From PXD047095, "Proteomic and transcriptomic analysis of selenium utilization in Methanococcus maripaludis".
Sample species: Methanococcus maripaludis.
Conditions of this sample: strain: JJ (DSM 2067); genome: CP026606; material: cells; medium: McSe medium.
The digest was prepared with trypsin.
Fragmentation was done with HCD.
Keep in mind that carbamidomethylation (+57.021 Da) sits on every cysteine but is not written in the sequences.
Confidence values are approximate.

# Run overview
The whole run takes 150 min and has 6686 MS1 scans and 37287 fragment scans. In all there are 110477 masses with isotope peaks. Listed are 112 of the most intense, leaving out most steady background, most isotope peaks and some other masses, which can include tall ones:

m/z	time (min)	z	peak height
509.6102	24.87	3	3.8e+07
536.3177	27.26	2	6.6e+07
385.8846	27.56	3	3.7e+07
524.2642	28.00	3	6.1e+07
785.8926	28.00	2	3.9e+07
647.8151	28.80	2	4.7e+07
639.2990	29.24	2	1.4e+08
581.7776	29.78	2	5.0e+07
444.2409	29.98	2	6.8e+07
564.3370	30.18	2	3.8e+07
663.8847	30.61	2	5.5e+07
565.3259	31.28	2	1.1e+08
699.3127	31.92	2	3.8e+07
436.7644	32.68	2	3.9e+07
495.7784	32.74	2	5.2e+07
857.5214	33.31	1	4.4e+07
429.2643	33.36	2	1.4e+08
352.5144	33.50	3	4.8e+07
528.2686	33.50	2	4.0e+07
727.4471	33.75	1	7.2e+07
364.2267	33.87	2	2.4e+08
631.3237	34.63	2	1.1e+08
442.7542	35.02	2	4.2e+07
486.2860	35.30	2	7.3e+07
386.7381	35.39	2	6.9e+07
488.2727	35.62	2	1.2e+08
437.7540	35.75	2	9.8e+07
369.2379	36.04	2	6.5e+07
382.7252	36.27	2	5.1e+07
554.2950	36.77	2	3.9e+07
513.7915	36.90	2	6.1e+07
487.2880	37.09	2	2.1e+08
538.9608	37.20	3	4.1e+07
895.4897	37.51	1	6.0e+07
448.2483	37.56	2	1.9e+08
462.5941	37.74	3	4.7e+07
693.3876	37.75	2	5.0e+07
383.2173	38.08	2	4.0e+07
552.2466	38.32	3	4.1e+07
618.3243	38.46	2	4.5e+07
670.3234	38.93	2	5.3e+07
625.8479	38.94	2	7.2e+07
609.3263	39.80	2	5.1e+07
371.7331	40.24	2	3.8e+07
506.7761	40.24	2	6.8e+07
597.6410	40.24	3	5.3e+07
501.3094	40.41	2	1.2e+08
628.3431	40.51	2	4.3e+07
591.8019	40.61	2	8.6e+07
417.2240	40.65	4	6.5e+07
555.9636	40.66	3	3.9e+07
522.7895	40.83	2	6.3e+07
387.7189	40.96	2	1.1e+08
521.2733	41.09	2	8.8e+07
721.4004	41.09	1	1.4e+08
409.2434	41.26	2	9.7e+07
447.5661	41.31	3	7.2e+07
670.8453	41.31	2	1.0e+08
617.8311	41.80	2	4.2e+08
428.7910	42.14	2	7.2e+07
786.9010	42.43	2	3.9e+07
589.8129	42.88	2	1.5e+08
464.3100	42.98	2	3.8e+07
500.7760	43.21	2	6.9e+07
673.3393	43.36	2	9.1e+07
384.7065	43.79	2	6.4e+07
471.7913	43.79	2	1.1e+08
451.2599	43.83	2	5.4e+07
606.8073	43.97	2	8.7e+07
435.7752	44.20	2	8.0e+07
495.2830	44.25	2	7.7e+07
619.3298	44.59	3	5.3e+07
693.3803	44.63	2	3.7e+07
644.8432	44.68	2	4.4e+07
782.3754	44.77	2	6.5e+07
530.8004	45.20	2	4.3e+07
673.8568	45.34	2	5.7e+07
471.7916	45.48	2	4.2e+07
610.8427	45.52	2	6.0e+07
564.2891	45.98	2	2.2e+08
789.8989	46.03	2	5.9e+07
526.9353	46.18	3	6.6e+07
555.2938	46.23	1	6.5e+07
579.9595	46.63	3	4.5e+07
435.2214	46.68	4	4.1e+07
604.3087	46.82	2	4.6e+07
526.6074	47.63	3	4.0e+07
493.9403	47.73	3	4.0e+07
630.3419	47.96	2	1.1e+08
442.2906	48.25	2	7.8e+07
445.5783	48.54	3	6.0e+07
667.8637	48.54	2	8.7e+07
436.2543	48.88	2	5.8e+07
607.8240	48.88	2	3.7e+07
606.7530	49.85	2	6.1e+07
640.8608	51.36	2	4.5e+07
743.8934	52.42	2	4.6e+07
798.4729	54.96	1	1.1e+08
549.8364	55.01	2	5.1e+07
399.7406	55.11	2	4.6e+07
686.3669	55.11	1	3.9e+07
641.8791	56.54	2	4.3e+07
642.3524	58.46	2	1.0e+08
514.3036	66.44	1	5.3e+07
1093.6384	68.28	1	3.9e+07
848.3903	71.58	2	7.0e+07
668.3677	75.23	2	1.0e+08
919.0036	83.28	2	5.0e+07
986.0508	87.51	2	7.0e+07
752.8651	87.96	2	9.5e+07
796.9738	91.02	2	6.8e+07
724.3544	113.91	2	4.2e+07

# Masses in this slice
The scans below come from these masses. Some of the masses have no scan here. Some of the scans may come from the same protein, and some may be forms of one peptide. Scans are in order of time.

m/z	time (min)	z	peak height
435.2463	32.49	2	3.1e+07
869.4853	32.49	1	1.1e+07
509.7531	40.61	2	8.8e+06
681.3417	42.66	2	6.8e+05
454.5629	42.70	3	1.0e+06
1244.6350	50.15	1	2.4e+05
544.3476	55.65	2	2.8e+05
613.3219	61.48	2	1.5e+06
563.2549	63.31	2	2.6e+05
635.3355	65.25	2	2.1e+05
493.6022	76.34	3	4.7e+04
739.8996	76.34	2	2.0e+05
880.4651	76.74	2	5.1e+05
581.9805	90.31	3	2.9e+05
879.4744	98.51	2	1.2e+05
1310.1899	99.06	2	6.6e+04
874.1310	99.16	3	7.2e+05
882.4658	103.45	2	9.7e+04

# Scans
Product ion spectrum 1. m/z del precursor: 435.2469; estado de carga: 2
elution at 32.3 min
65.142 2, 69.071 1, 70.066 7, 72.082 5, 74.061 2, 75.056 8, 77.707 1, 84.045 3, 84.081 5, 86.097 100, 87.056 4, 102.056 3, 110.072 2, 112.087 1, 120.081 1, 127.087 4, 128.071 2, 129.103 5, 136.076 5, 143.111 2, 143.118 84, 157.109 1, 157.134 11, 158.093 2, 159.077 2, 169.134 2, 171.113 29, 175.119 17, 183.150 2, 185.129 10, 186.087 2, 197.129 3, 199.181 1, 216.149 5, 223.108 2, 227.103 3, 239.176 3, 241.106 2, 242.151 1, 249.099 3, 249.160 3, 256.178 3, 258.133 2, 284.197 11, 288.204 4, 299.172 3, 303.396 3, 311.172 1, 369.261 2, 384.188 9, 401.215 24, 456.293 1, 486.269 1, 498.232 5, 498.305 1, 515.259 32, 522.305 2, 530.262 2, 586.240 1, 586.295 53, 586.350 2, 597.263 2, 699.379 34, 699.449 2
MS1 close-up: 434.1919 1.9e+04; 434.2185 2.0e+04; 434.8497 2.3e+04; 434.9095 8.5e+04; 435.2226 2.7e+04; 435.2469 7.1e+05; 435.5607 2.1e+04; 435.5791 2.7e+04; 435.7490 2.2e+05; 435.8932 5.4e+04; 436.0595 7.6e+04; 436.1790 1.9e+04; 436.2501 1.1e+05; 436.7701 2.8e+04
Marked peaks:
70.066  Imm-P
84.045  Imm-E-H2O
86.097  Imm-L/I
87.056  Imm-N
102.056  Imm-E
112.087  Imm-R-NH3
143.118  a2
157.109  y1-H2O
157.134  int(LA-CO)
158.093  y1-NH3
171.113  b2
175.119  y1
185.129  int(LA)
186.087  int(AN)
227.103  int(PE)
258.133  y4^2+
284.197  b3
299.172  int(LAN)
384.188  y3-NH3
401.215  y3
498.232  y4-NH3
515.259  y4
586.295  y5
699.379  y6
Peptide matches:
1. GILANPER (prob. 99%)

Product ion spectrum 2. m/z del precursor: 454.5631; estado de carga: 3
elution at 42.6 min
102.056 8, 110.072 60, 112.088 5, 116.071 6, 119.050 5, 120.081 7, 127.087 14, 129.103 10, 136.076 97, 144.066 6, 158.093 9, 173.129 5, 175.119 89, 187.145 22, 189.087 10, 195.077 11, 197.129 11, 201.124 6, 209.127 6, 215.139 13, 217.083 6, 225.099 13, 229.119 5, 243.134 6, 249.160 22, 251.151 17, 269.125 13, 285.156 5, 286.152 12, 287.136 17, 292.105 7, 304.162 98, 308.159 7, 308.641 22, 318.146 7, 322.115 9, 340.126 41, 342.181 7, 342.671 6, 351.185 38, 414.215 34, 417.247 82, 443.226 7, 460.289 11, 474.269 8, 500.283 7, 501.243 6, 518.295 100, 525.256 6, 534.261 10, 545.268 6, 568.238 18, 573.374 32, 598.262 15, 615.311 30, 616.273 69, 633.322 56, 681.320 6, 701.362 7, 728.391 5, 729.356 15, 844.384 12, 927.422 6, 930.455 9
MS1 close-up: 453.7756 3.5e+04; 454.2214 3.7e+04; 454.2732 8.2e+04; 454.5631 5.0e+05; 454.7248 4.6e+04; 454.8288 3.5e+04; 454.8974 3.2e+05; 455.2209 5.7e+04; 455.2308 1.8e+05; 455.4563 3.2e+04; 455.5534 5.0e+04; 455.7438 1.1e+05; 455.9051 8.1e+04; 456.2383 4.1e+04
Marked peaks:
102.056  Imm-E
110.072  Imm-H
112.088  Imm-R-NH3
136.076  Imm-Y
158.093  y1-NH3
175.119  y1
187.145  int(TI-CO)
189.087  int(DT-CO)
197.129  int(TI-H2O)
201.124  int(DI-CO)
209.127  y3^2+
215.139  int(TI)
217.083  int(DT)
225.099  int(HS)
229.119  int(DI)
243.134  int(IE)
249.160  a2
251.151  int(LH)
286.152  y2-H2O
287.136  y2-NH3
304.162  y2
308.159  y5-H2O^2+
308.641  b5^2+
322.115  int(HSD-H2O)
340.126  int(HSD)
414.215  b3
417.247  y3
500.283  y4-H2O
501.243  b4
518.295  y4
534.261  y9-H2O^2+
598.262  b5-H2O
615.311  y5-H2O
616.273  b5
633.322  y5
701.362  a6
728.391  y6-H2O
729.356  b6
844.384  b7
927.422  b8-H2O
930.455  y8-H2O
Peptide matches:
1. YLHSDIDTIER (prob. 99%)

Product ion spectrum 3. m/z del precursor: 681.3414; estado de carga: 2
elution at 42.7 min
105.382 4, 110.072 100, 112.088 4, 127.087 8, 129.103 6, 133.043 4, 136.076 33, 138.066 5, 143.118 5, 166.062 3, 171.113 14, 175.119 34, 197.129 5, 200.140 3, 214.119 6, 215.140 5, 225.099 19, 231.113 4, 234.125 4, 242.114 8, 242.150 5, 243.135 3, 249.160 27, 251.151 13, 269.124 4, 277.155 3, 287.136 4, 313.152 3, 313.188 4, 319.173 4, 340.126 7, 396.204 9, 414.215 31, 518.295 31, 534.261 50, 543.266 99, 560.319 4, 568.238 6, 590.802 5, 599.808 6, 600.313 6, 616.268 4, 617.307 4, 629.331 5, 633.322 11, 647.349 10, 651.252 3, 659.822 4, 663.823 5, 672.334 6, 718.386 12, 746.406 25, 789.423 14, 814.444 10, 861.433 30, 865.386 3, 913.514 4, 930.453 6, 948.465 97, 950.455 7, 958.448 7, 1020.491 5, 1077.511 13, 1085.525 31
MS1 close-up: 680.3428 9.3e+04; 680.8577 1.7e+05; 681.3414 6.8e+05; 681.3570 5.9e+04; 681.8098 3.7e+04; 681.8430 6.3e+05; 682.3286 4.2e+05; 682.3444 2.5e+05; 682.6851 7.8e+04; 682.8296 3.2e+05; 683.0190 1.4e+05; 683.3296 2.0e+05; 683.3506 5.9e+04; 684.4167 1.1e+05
Same neutral mass as scan 2, at another charge and at about the same time. Recurring here: scan 2's b3, b5, y1, y4 and y5.
Marked peaks:
110.072  Imm-H
112.088  Imm-R-NH3
136.076  Imm-Y
175.119  y1
197.129  int(TI-H2O)
215.140  int(TI)
225.099  int(HS)
243.135  int(IE)
249.160  a2
251.151  int(LH)
277.155  b2
287.136  y2-NH3
340.126  int(HSD)
396.204  b3-H2O
414.215  b3
518.295  y4
534.261  y9-H2O^2+
543.266  y9^2+
590.802  y10-H2O^2+
599.808  y10^2+
600.313  y10^2+ isotope
616.268  b5
633.322  y5
672.334  parent-H2O^2+
746.406  y6
861.433  y7
930.453  y8-H2O
948.465  y8
1085.525  y9
Peptide matches:
1. YLHSDIDTIER (prob. 99%)

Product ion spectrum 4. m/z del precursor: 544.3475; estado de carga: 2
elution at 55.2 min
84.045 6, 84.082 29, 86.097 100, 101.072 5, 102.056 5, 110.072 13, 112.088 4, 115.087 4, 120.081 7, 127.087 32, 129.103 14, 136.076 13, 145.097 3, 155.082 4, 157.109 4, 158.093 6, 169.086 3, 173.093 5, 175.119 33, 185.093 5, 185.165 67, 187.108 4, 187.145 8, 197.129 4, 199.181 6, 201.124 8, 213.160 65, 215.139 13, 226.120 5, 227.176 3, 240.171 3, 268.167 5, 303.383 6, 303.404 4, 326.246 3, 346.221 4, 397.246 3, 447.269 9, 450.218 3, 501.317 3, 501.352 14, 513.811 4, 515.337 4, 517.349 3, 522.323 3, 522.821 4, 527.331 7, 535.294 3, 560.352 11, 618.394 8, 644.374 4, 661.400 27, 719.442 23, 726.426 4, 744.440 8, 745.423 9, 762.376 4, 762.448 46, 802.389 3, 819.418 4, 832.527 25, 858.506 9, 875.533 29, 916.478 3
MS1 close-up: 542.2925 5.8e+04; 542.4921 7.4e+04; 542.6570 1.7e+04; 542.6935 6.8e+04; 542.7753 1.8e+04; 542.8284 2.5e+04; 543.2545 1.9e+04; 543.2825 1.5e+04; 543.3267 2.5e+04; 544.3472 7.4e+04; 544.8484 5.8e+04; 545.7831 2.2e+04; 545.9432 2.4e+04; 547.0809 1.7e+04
Marked peaks:
86.097  Imm-L/I
112.088  Imm-R-NH3
157.109  y1-H2O
158.093  y1-NH3
175.119  y1
185.165  a2
187.145  int(IT-CO)
197.129  int(IT-H2O)
199.181  int(LI-CO)
213.160  b2
215.139  int(IT)
227.176  int(LI)
326.246  b3
346.221  y2
447.269  y3
560.352  y4
644.374  y5-NH3
661.400  y5
744.440  y6-H2O
745.423  y6-NH3
762.448  y6
858.506  y7-NH3
875.533  y7
Peptide matches:
1. VLITTLTK(+43.01)R (prob. 90%)

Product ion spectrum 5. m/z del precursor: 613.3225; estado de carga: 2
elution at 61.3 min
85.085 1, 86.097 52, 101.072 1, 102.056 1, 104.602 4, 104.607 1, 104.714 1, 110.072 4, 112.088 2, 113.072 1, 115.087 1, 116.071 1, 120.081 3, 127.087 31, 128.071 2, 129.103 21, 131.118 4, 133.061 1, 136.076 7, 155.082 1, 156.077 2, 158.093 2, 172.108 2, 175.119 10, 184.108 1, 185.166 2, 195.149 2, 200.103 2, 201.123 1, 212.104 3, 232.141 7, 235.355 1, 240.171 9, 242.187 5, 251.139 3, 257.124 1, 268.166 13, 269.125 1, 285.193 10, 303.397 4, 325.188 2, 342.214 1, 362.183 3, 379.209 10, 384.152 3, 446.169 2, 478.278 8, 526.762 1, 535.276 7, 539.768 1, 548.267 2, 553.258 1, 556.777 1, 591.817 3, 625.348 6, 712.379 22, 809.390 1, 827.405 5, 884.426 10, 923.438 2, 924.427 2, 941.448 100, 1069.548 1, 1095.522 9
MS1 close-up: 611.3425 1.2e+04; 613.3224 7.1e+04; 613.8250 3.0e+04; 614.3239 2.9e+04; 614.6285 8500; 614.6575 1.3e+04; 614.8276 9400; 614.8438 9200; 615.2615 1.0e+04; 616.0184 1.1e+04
Marked peaks:
86.097  Imm-L/I
112.088  Imm-R-NH3
120.081  Imm-F
158.093  y1-NH3
175.119  y1
232.141  y2
268.166  b2-NH3
285.193  b2
325.188  b3-NH3
342.214  b3
362.183  y3-NH3
379.209  y3
478.278  y4
548.267  y10-NH3^2+
556.777  y10^2+
625.348  y5
712.379  y6
809.390  y7-H2O
827.405  y7
884.426  y8
923.438  y9-H2O
924.427  y9-NH3
941.448  y9
1095.522  y10-NH3
Peptide matches:
1. LK(+43.01)GGDSFVFGR (prob. 80%)
2. (+43.01)-LKGGDSFVFGR (prob. 5%)

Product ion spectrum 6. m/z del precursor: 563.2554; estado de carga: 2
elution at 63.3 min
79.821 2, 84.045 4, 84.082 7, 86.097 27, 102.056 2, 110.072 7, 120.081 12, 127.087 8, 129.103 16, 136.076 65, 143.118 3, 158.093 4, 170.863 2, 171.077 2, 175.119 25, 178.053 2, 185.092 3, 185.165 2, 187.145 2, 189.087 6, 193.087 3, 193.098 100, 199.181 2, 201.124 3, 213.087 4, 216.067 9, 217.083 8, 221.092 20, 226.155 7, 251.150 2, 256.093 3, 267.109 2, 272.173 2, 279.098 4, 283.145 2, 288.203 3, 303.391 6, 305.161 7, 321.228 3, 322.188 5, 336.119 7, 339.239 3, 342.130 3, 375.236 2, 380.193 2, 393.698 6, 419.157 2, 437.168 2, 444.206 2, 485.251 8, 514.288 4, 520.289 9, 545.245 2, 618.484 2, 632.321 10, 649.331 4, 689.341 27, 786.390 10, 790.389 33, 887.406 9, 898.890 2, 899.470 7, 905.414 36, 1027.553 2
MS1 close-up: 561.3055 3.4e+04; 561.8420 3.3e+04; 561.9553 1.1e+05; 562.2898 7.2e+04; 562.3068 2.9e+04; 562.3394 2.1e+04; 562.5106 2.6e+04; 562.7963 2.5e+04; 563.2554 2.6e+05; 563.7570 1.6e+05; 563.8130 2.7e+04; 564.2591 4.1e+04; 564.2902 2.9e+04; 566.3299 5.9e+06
Marked peaks:
120.081  Imm-F
136.076  Imm-Y
158.093  y1-NH3
175.119  y1
189.087  int(DT-CO)
193.098  a2
217.083  int(DT)
221.092  b2
279.098  int(YD)
305.161  y2-NH3
322.188  y2
336.119  b3
419.157  b4-H2O
437.168  b4
444.206  y7-H2O^2+
485.251  y3
632.321  y4
689.341  y5
790.389  y6
887.406  y7-H2O
905.414  y7
Peptide matches:
1. GYDTGFYFR (prob. 99%)

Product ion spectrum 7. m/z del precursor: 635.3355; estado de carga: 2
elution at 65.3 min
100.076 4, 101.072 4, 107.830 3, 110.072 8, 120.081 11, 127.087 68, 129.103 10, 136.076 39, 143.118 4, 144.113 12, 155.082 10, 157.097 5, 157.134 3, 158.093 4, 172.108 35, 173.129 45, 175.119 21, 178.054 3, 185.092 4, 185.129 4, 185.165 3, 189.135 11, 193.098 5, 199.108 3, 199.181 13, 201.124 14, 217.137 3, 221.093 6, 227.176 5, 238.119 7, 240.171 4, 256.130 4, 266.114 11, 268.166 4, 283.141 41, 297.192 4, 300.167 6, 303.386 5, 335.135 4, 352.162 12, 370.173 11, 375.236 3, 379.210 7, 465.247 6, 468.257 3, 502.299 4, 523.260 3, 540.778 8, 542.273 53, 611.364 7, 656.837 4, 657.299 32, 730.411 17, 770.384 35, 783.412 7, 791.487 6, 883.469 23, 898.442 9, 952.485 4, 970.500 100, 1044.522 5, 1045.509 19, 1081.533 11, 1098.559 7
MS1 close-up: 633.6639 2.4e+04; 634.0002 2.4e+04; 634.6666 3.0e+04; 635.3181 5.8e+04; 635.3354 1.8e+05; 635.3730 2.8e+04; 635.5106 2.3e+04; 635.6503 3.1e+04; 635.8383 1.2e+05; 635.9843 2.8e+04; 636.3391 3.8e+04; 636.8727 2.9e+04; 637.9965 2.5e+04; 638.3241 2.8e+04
Marked peaks:
101.072  Imm-Q
120.081  Imm-F
136.076  Imm-Y
144.113  a1
158.093  y1-NH3
173.129  int(SL-CO)
175.119  y1
193.098  int(YG-CO)
199.181  int(LI-CO)
201.124  int(SL)
221.093  int(YG)
227.176  int(LI)
283.141  b2-NH3
300.167  b2
370.173  b3-NH3
379.210  y3
540.778  y9-H2O^2+
542.273  y4
657.299  y5
770.384  y6
883.469  y7
952.485  y8-H2O
970.500  y8
1081.533  y9-NH3
1098.559  y9
Peptide matches:
1. K(+43.01)QSLIDYGFR (prob. 45%)
2. (+43.01)-KQSLIDYGFR (prob. 45%)

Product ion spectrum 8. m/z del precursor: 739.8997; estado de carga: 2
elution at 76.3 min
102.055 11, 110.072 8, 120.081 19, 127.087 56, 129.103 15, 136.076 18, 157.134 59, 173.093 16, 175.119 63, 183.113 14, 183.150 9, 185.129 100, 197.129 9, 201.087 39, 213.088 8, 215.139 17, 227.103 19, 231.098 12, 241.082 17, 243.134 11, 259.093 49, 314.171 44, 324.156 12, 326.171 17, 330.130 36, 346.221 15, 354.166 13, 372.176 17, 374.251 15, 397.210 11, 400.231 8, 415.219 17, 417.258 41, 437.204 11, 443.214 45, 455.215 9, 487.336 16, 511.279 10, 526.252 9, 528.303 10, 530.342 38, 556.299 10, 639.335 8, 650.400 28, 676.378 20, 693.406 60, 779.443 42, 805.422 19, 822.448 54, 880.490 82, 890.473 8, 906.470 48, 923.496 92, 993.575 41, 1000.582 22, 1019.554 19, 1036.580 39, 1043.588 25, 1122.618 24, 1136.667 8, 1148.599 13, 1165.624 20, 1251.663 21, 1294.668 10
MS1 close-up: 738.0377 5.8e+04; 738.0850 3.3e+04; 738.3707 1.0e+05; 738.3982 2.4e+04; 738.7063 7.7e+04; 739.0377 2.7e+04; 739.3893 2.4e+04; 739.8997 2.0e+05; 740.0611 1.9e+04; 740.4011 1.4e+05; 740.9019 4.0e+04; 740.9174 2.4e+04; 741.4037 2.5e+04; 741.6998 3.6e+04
Marked peaks:
102.055  Imm-E
136.076  Imm-Y
157.134  a2
173.093  int(AE-CO)
175.119  y1
185.129  b2
197.129  int(LT-H2O)
201.087  int(AE)
213.088  int(TE-H2O)
215.139  int(LT)
231.098  int(TE)
241.082  int(EE-H2O)
243.134  int(EL)
259.093  int(EE)
314.171  b3
330.130  int(AEE)
346.221  y2
354.166  int(EEL-H2O)
372.176  int(EEL)
400.231  y3-NH3
415.219  a4
417.258  y3
443.214  b4
528.303  a5
530.342  y4
556.299  b5
639.335  b6-H2O
676.378  y5-NH3
693.406  y5
805.422  y6-NH3
822.448  y6
906.470  y7-NH3
923.496  y7
1019.554  y8-NH3
1036.580  y8
1148.599  y9-NH3
1165.624  y9
1294.668  y10
Peptide matches:
1. LAEELTEYLAK(+43.01)R (prob. 90%)

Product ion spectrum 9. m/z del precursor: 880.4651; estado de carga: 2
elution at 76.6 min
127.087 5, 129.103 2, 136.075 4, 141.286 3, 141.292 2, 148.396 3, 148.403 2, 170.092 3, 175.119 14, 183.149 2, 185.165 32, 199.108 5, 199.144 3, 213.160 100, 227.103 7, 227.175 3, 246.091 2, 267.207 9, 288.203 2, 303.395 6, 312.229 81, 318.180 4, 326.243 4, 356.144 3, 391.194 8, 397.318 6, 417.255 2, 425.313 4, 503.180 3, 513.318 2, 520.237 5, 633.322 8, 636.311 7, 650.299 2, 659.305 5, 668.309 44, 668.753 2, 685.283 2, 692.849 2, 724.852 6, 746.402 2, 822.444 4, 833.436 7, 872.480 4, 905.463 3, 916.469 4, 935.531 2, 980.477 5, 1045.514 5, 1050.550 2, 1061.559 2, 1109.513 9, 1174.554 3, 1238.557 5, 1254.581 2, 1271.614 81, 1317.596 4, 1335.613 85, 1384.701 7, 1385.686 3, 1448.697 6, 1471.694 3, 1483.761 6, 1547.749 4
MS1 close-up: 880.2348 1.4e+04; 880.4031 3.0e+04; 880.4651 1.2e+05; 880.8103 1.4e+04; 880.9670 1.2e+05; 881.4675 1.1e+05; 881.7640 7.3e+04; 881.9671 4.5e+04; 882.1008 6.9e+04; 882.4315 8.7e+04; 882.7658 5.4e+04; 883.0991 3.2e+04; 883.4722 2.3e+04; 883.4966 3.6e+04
Marked peaks:
175.119  y1
185.165  a2
199.108  int(PE-CO)
199.144  int(VV)
213.160  b2
227.103  int(PE)
227.175  int(IL)
312.229  b3
356.144  int(PEE)
391.194  y3
397.318  a4
425.313  b4
503.180  int(PEEM(+15.99))
520.237  y4
633.322  y5
636.311  y11-CH4SO^2+
659.305  y11-H2O^2+
668.309  y11^2+
692.849  y12-CH4SO^2+
724.852  y12^2+
746.402  y6
833.436  y7
916.469  y8-CH4SO
980.477  y8
1045.514  y9-CH4SO
1109.513  y9
1174.554  y10-CH4SO
1238.557  y10
1271.614  y11-CH4SO
1317.596  y11-H2O
1335.613  y11
1384.701  y12-CH4SO
1448.697  y12
1483.761  y13-CH4SO
Peptide matches:
1. IVVIPEEM(+15.99)SILESER (prob. 50%)
2. LVVIPEEM(+15.99)SILESER (prob. 50%)

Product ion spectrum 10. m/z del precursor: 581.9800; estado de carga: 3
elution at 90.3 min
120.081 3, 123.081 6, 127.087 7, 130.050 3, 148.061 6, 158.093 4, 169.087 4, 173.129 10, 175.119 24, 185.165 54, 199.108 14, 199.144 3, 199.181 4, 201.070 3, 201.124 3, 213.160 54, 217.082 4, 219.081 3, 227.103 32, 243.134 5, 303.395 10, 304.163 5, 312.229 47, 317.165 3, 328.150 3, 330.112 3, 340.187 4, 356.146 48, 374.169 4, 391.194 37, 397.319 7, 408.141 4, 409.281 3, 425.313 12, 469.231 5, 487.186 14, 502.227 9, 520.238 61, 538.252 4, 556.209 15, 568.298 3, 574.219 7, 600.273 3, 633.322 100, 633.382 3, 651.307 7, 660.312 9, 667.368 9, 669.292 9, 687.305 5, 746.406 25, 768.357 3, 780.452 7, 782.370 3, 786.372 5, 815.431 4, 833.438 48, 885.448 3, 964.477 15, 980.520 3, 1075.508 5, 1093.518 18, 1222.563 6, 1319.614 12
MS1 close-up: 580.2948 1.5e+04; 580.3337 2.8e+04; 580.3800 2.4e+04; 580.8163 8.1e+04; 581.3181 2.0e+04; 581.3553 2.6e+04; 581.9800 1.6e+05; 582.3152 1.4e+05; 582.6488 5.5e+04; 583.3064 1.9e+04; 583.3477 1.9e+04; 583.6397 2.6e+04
Marked peaks:
158.093  y1-NH3
173.129  int(SI-CO)
175.119  y1
185.165  a2
199.108  int(PE-CO)
199.144  int(VV)
201.070  int(MS-H2O)
201.124  int(SI)
213.160  b2
217.082  int(ES)
219.081  int(MS)
227.103  int(PE)
243.134  int(LE)
304.163  y2
312.229  b3
317.165  y5^2+
340.187  int(IPE)
356.146  int(PEE)
374.169  y3-NH3
391.194  y3
397.319  a4
409.281  int(VVIP)
425.313  b4
469.231  int(IPEE)
487.186  int(PEEM)
502.227  y4-H2O
520.238  y4
574.219  int(PEEMS)
633.322  y5
651.307  y11-H2O^2+
660.312  y11^2+
687.305  int(PEEMSI)
746.406  y6
780.452  b7
815.431  y7-H2O
833.438  y7
964.477  y8
980.520  b9-H2O
1075.508  y9-H2O
1093.518  y9
1222.563  y10
1319.614  y11
Peptide matches:
1. IVVIPEEMSILESER (prob. 50%)
2. LVVIPEEMSILESER (prob. 50%)

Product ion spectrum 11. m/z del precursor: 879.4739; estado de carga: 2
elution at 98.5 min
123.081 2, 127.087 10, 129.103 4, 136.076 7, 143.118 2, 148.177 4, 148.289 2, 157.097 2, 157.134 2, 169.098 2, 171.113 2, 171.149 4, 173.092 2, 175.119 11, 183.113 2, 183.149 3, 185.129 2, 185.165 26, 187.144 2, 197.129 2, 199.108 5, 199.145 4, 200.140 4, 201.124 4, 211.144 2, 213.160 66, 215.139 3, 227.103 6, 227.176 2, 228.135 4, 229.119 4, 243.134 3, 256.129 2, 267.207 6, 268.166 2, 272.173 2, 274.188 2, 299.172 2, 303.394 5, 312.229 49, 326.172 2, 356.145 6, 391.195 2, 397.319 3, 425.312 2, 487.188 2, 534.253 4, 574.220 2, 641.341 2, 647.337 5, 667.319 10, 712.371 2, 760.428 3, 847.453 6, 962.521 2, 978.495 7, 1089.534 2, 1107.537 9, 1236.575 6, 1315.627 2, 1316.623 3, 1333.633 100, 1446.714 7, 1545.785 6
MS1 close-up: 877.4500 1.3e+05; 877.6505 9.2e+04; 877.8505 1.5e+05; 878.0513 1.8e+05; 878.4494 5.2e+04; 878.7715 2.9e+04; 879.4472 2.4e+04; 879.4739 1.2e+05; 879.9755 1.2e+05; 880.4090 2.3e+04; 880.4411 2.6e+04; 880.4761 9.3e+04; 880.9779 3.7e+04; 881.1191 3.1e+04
Marked peaks:
171.149  int(VV-CO)
175.119  y1
183.113  int(SI-H2O)
183.149  int(IP-CO)
185.165  a2
199.108  int(PE-CO)
199.145  int(VV)
201.124  int(SI)
211.144  int(IP)
213.160  b2
227.103  int(PE)
227.176  int(IL)
312.229  b3
356.145  int(PEE)
391.195  y3
397.319  a4
425.312  b4
487.188  int(PEEM)
534.253  y4
574.220  int(PEEMS)
647.337  y5
667.319  y11^2+
760.428  y6
847.453  y7
978.495  y8
1089.534  y9-H2O
1107.537  y9
1236.575  y10
1315.627  y11-H2O
1316.623  y11-H2O isotope
1333.633  y11
1446.714  y12
1545.785  y13
Peptide matches:
1. IVVIPEEMSILE(+14.02)SER (prob. 45%)
2. LVVIPEEMSILE(+14.02)SER (prob. 45%)

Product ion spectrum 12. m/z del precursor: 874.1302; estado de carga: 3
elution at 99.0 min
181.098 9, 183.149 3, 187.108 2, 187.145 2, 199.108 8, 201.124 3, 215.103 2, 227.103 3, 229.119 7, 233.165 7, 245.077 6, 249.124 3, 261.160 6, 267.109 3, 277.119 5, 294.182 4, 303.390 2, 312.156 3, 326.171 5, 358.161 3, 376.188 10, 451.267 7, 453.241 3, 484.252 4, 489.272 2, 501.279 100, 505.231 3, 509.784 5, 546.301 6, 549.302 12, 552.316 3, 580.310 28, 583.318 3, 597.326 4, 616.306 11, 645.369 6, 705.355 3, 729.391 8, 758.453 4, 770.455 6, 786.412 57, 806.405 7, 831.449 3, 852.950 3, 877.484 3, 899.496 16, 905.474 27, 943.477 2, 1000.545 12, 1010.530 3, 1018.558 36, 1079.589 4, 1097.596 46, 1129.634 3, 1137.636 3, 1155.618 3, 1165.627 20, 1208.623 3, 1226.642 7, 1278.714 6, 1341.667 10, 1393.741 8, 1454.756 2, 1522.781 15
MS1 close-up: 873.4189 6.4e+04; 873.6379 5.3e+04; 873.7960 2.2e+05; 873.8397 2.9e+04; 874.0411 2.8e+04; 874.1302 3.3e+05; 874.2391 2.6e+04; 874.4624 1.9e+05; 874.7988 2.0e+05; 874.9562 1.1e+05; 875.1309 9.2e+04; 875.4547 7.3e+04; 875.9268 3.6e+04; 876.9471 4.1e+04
Marked peaks:
181.098  int(PT-H2O)
199.108  int(PT)
201.124  b2
227.103  int(EP)
229.119  int(EV)
233.165  int(LF-CO)
245.077  int(DE)
261.160  int(LF)
267.109  int(HE)
326.171  int(PEV)
358.161  int(LDE)
376.188  int(FLD)
451.267  b4
453.241  b8^2+
484.252  y4-NH3
489.272  int(EVLF)
501.279  y4
505.231  int(FLDE)
509.784  b9^2+
549.302  y10^2+
552.316  a5
580.310  b5
583.318  b10^2+
597.326  int(PTIGLD)
616.306  y5
729.391  y6
786.412  y7
806.405  b7
877.484  a8
899.496  y8
905.474  b8
1000.545  y9
1018.558  b9
1079.589  y10-H2O
1097.596  y10
1137.636  a10
1165.627  b10
1208.623  y11-H2O
1226.642  y11
1278.714  b11
1341.667  y12
1393.741  b12
1454.756  y13
1522.781  b13
Peptide matches:
1. SLIHEPEVLFLDEPTIGLDPQTR with an M+1 precursor (prob. 99%)

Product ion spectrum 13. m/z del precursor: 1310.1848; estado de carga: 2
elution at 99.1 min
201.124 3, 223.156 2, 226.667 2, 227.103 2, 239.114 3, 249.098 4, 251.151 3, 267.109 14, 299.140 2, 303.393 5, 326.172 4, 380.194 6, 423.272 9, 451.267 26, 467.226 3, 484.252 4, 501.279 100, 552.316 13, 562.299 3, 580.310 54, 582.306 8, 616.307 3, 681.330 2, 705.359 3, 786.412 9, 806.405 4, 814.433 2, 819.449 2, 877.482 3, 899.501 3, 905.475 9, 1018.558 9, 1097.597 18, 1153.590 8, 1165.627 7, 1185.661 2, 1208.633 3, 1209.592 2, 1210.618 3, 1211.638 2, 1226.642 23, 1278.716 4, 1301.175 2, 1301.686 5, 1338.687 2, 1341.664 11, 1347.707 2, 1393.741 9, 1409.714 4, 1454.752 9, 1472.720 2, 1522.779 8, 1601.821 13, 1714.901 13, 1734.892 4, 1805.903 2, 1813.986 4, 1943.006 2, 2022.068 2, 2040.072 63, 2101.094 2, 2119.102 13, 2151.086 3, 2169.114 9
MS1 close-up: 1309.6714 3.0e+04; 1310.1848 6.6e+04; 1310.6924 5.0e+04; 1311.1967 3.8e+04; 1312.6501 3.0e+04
Marked peaks:
201.124  b2
223.156  int(IH-CO)
227.103  int(EP)
239.114  int(HE-CO)
249.098  int(HE-H2O)
251.151  int(IH)
267.109  int(HE)
326.172  int(PEV)
380.194  int(IHE)
423.272  a4
451.267  b4
484.252  y4-NH3
501.279  y4
552.316  a5
562.299  b5-H2O
580.310  b5
616.307  y5
786.412  y7
806.405  b7
877.482  a8
899.501  y8
905.475  b8
1018.558  b9
1097.597  y10
1153.590  y20^2+
1165.627  b10
1208.633  y11-H2O
1226.642  y11
1278.716  b11
1301.175  parent-H2O^2+
1301.686  parent-NH3^2+
1341.664  y12
1393.741  b12
1454.752  y13
1522.779  b13
1601.821  y14
1714.901  y15
1813.986  y16
1943.006  y17
2022.068  y18-H2O
2040.072  y18
2101.094  b19-H2O
2119.102  b19
2151.086  y19-H2O
2169.114  y19
Peptide matches:
1. SLIHEPEVLFLDEPTIGLDPQTR (prob. 99%)

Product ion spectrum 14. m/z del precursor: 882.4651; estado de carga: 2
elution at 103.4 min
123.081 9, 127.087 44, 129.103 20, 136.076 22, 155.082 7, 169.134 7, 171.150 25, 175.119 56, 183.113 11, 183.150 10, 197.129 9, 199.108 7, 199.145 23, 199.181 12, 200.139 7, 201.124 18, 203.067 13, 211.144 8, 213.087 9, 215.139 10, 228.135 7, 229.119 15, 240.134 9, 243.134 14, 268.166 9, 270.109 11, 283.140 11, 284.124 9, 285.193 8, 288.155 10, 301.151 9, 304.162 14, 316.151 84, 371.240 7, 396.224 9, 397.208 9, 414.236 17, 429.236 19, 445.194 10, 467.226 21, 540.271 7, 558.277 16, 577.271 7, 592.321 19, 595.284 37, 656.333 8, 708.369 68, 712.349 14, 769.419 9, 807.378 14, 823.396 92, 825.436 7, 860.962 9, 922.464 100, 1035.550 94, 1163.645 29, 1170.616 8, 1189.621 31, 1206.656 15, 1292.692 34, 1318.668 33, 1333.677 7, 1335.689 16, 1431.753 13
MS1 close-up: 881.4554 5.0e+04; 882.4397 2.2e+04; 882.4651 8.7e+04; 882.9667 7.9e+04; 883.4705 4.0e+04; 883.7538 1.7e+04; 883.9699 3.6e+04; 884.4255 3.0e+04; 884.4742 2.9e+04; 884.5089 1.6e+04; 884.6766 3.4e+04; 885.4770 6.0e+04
Marked peaks:
136.076  Imm-Y
175.119  y1
201.124  int(DI-CO)
203.067  b2
215.139  int(IE-CO)
229.119  int(DI)
243.134  int(IE)
283.140  int(EK(+43.01)-H2O)
285.193  int(K(+43.01)L)
288.155  a3
301.151  int(EK(+43.01))
304.162  y2
316.151  b3
396.224  int(IEK(+43.01)-H2O)
414.236  int(IEK(+43.01))
429.236  b4
467.226  y3
540.271  b5-H2O
558.277  b5
577.271  y4-H2O
595.284  y4
708.369  y5
712.349  b6-NH3
823.396  y6
825.436  b7-NH3
922.464  y7
1035.550  y8
1189.621  y9-NH3
1206.656  y9
1318.668  y10-NH3
1335.689  y10
1431.753  y11-NH3
Peptide matches:
1. SDIIEK(+43.01)LVDIQYER (prob. 90%)

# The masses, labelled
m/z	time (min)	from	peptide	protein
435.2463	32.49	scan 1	GILANPER	arsA
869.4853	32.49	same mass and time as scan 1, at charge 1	GILANPER	arsA
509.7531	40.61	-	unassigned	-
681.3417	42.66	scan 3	YLHSDIDTIER	uvrB
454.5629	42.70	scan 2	YLHSDIDTIER	uvrB
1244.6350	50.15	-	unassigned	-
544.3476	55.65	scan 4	VLITTLTK(+43.01)R	uvrB
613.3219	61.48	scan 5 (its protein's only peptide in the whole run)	LK(+43.01)GGDSFVFGR (site uncertain)	uroporphyrinogen-III C-methyltransferase (A0A8T4H0G4) (rests on one peptide)
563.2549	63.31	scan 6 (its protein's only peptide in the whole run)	GYDTGFYFR	Putative protease (A0A8T4H3E5) (rests on one peptide)
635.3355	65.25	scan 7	K(+43.01)QSLIDYGFR (site uncertain)	uvrB
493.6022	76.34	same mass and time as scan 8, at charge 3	LAEELTEYLAK(+43.01)R	uvrB
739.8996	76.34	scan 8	LAEELTEYLAK(+43.01)R	uvrB
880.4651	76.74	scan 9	IVVIPEEM(+15.99)SILESER (I or L uncertain)	arsA
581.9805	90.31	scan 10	IVVIPEEMSILESER (I or L uncertain)	arsA
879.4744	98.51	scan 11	IVVIPEEMSILE(+14.02)SER (I or L uncertain)	arsA
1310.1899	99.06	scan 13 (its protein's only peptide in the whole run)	SLIHEPEVLFLDEPTIGLDPQTR	ABC-2 type transport system ATP-binding protein (A0A7J9PIJ1) (rests on one peptide)
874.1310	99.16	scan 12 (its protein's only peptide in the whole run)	SLIHEPEVLFLDEPTIGLDPQTR with an M+1 precursor	ABC-2 type transport system ATP-binding protein (A0A7J9PIJ1) (rests on one peptide)
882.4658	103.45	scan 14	SDIIEK(+43.01)LVDIQYER	uvrB

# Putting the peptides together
- Scans 1, 9, 10 and 11: 2 peptides of Putative arsenical pump-driving ATPase (arsA, A0A2L1CAS8). These scans cover residues 228-235 and 240-254 of its 345 residues.
- Scans 2, 3, 4, 7, 8 and 14: 5 peptides of UvrABC system protein B (uvrB, Q6LZA2). These scans cover residues 173-186, 356-365, 446-466 and 472-482 of its 646 residues.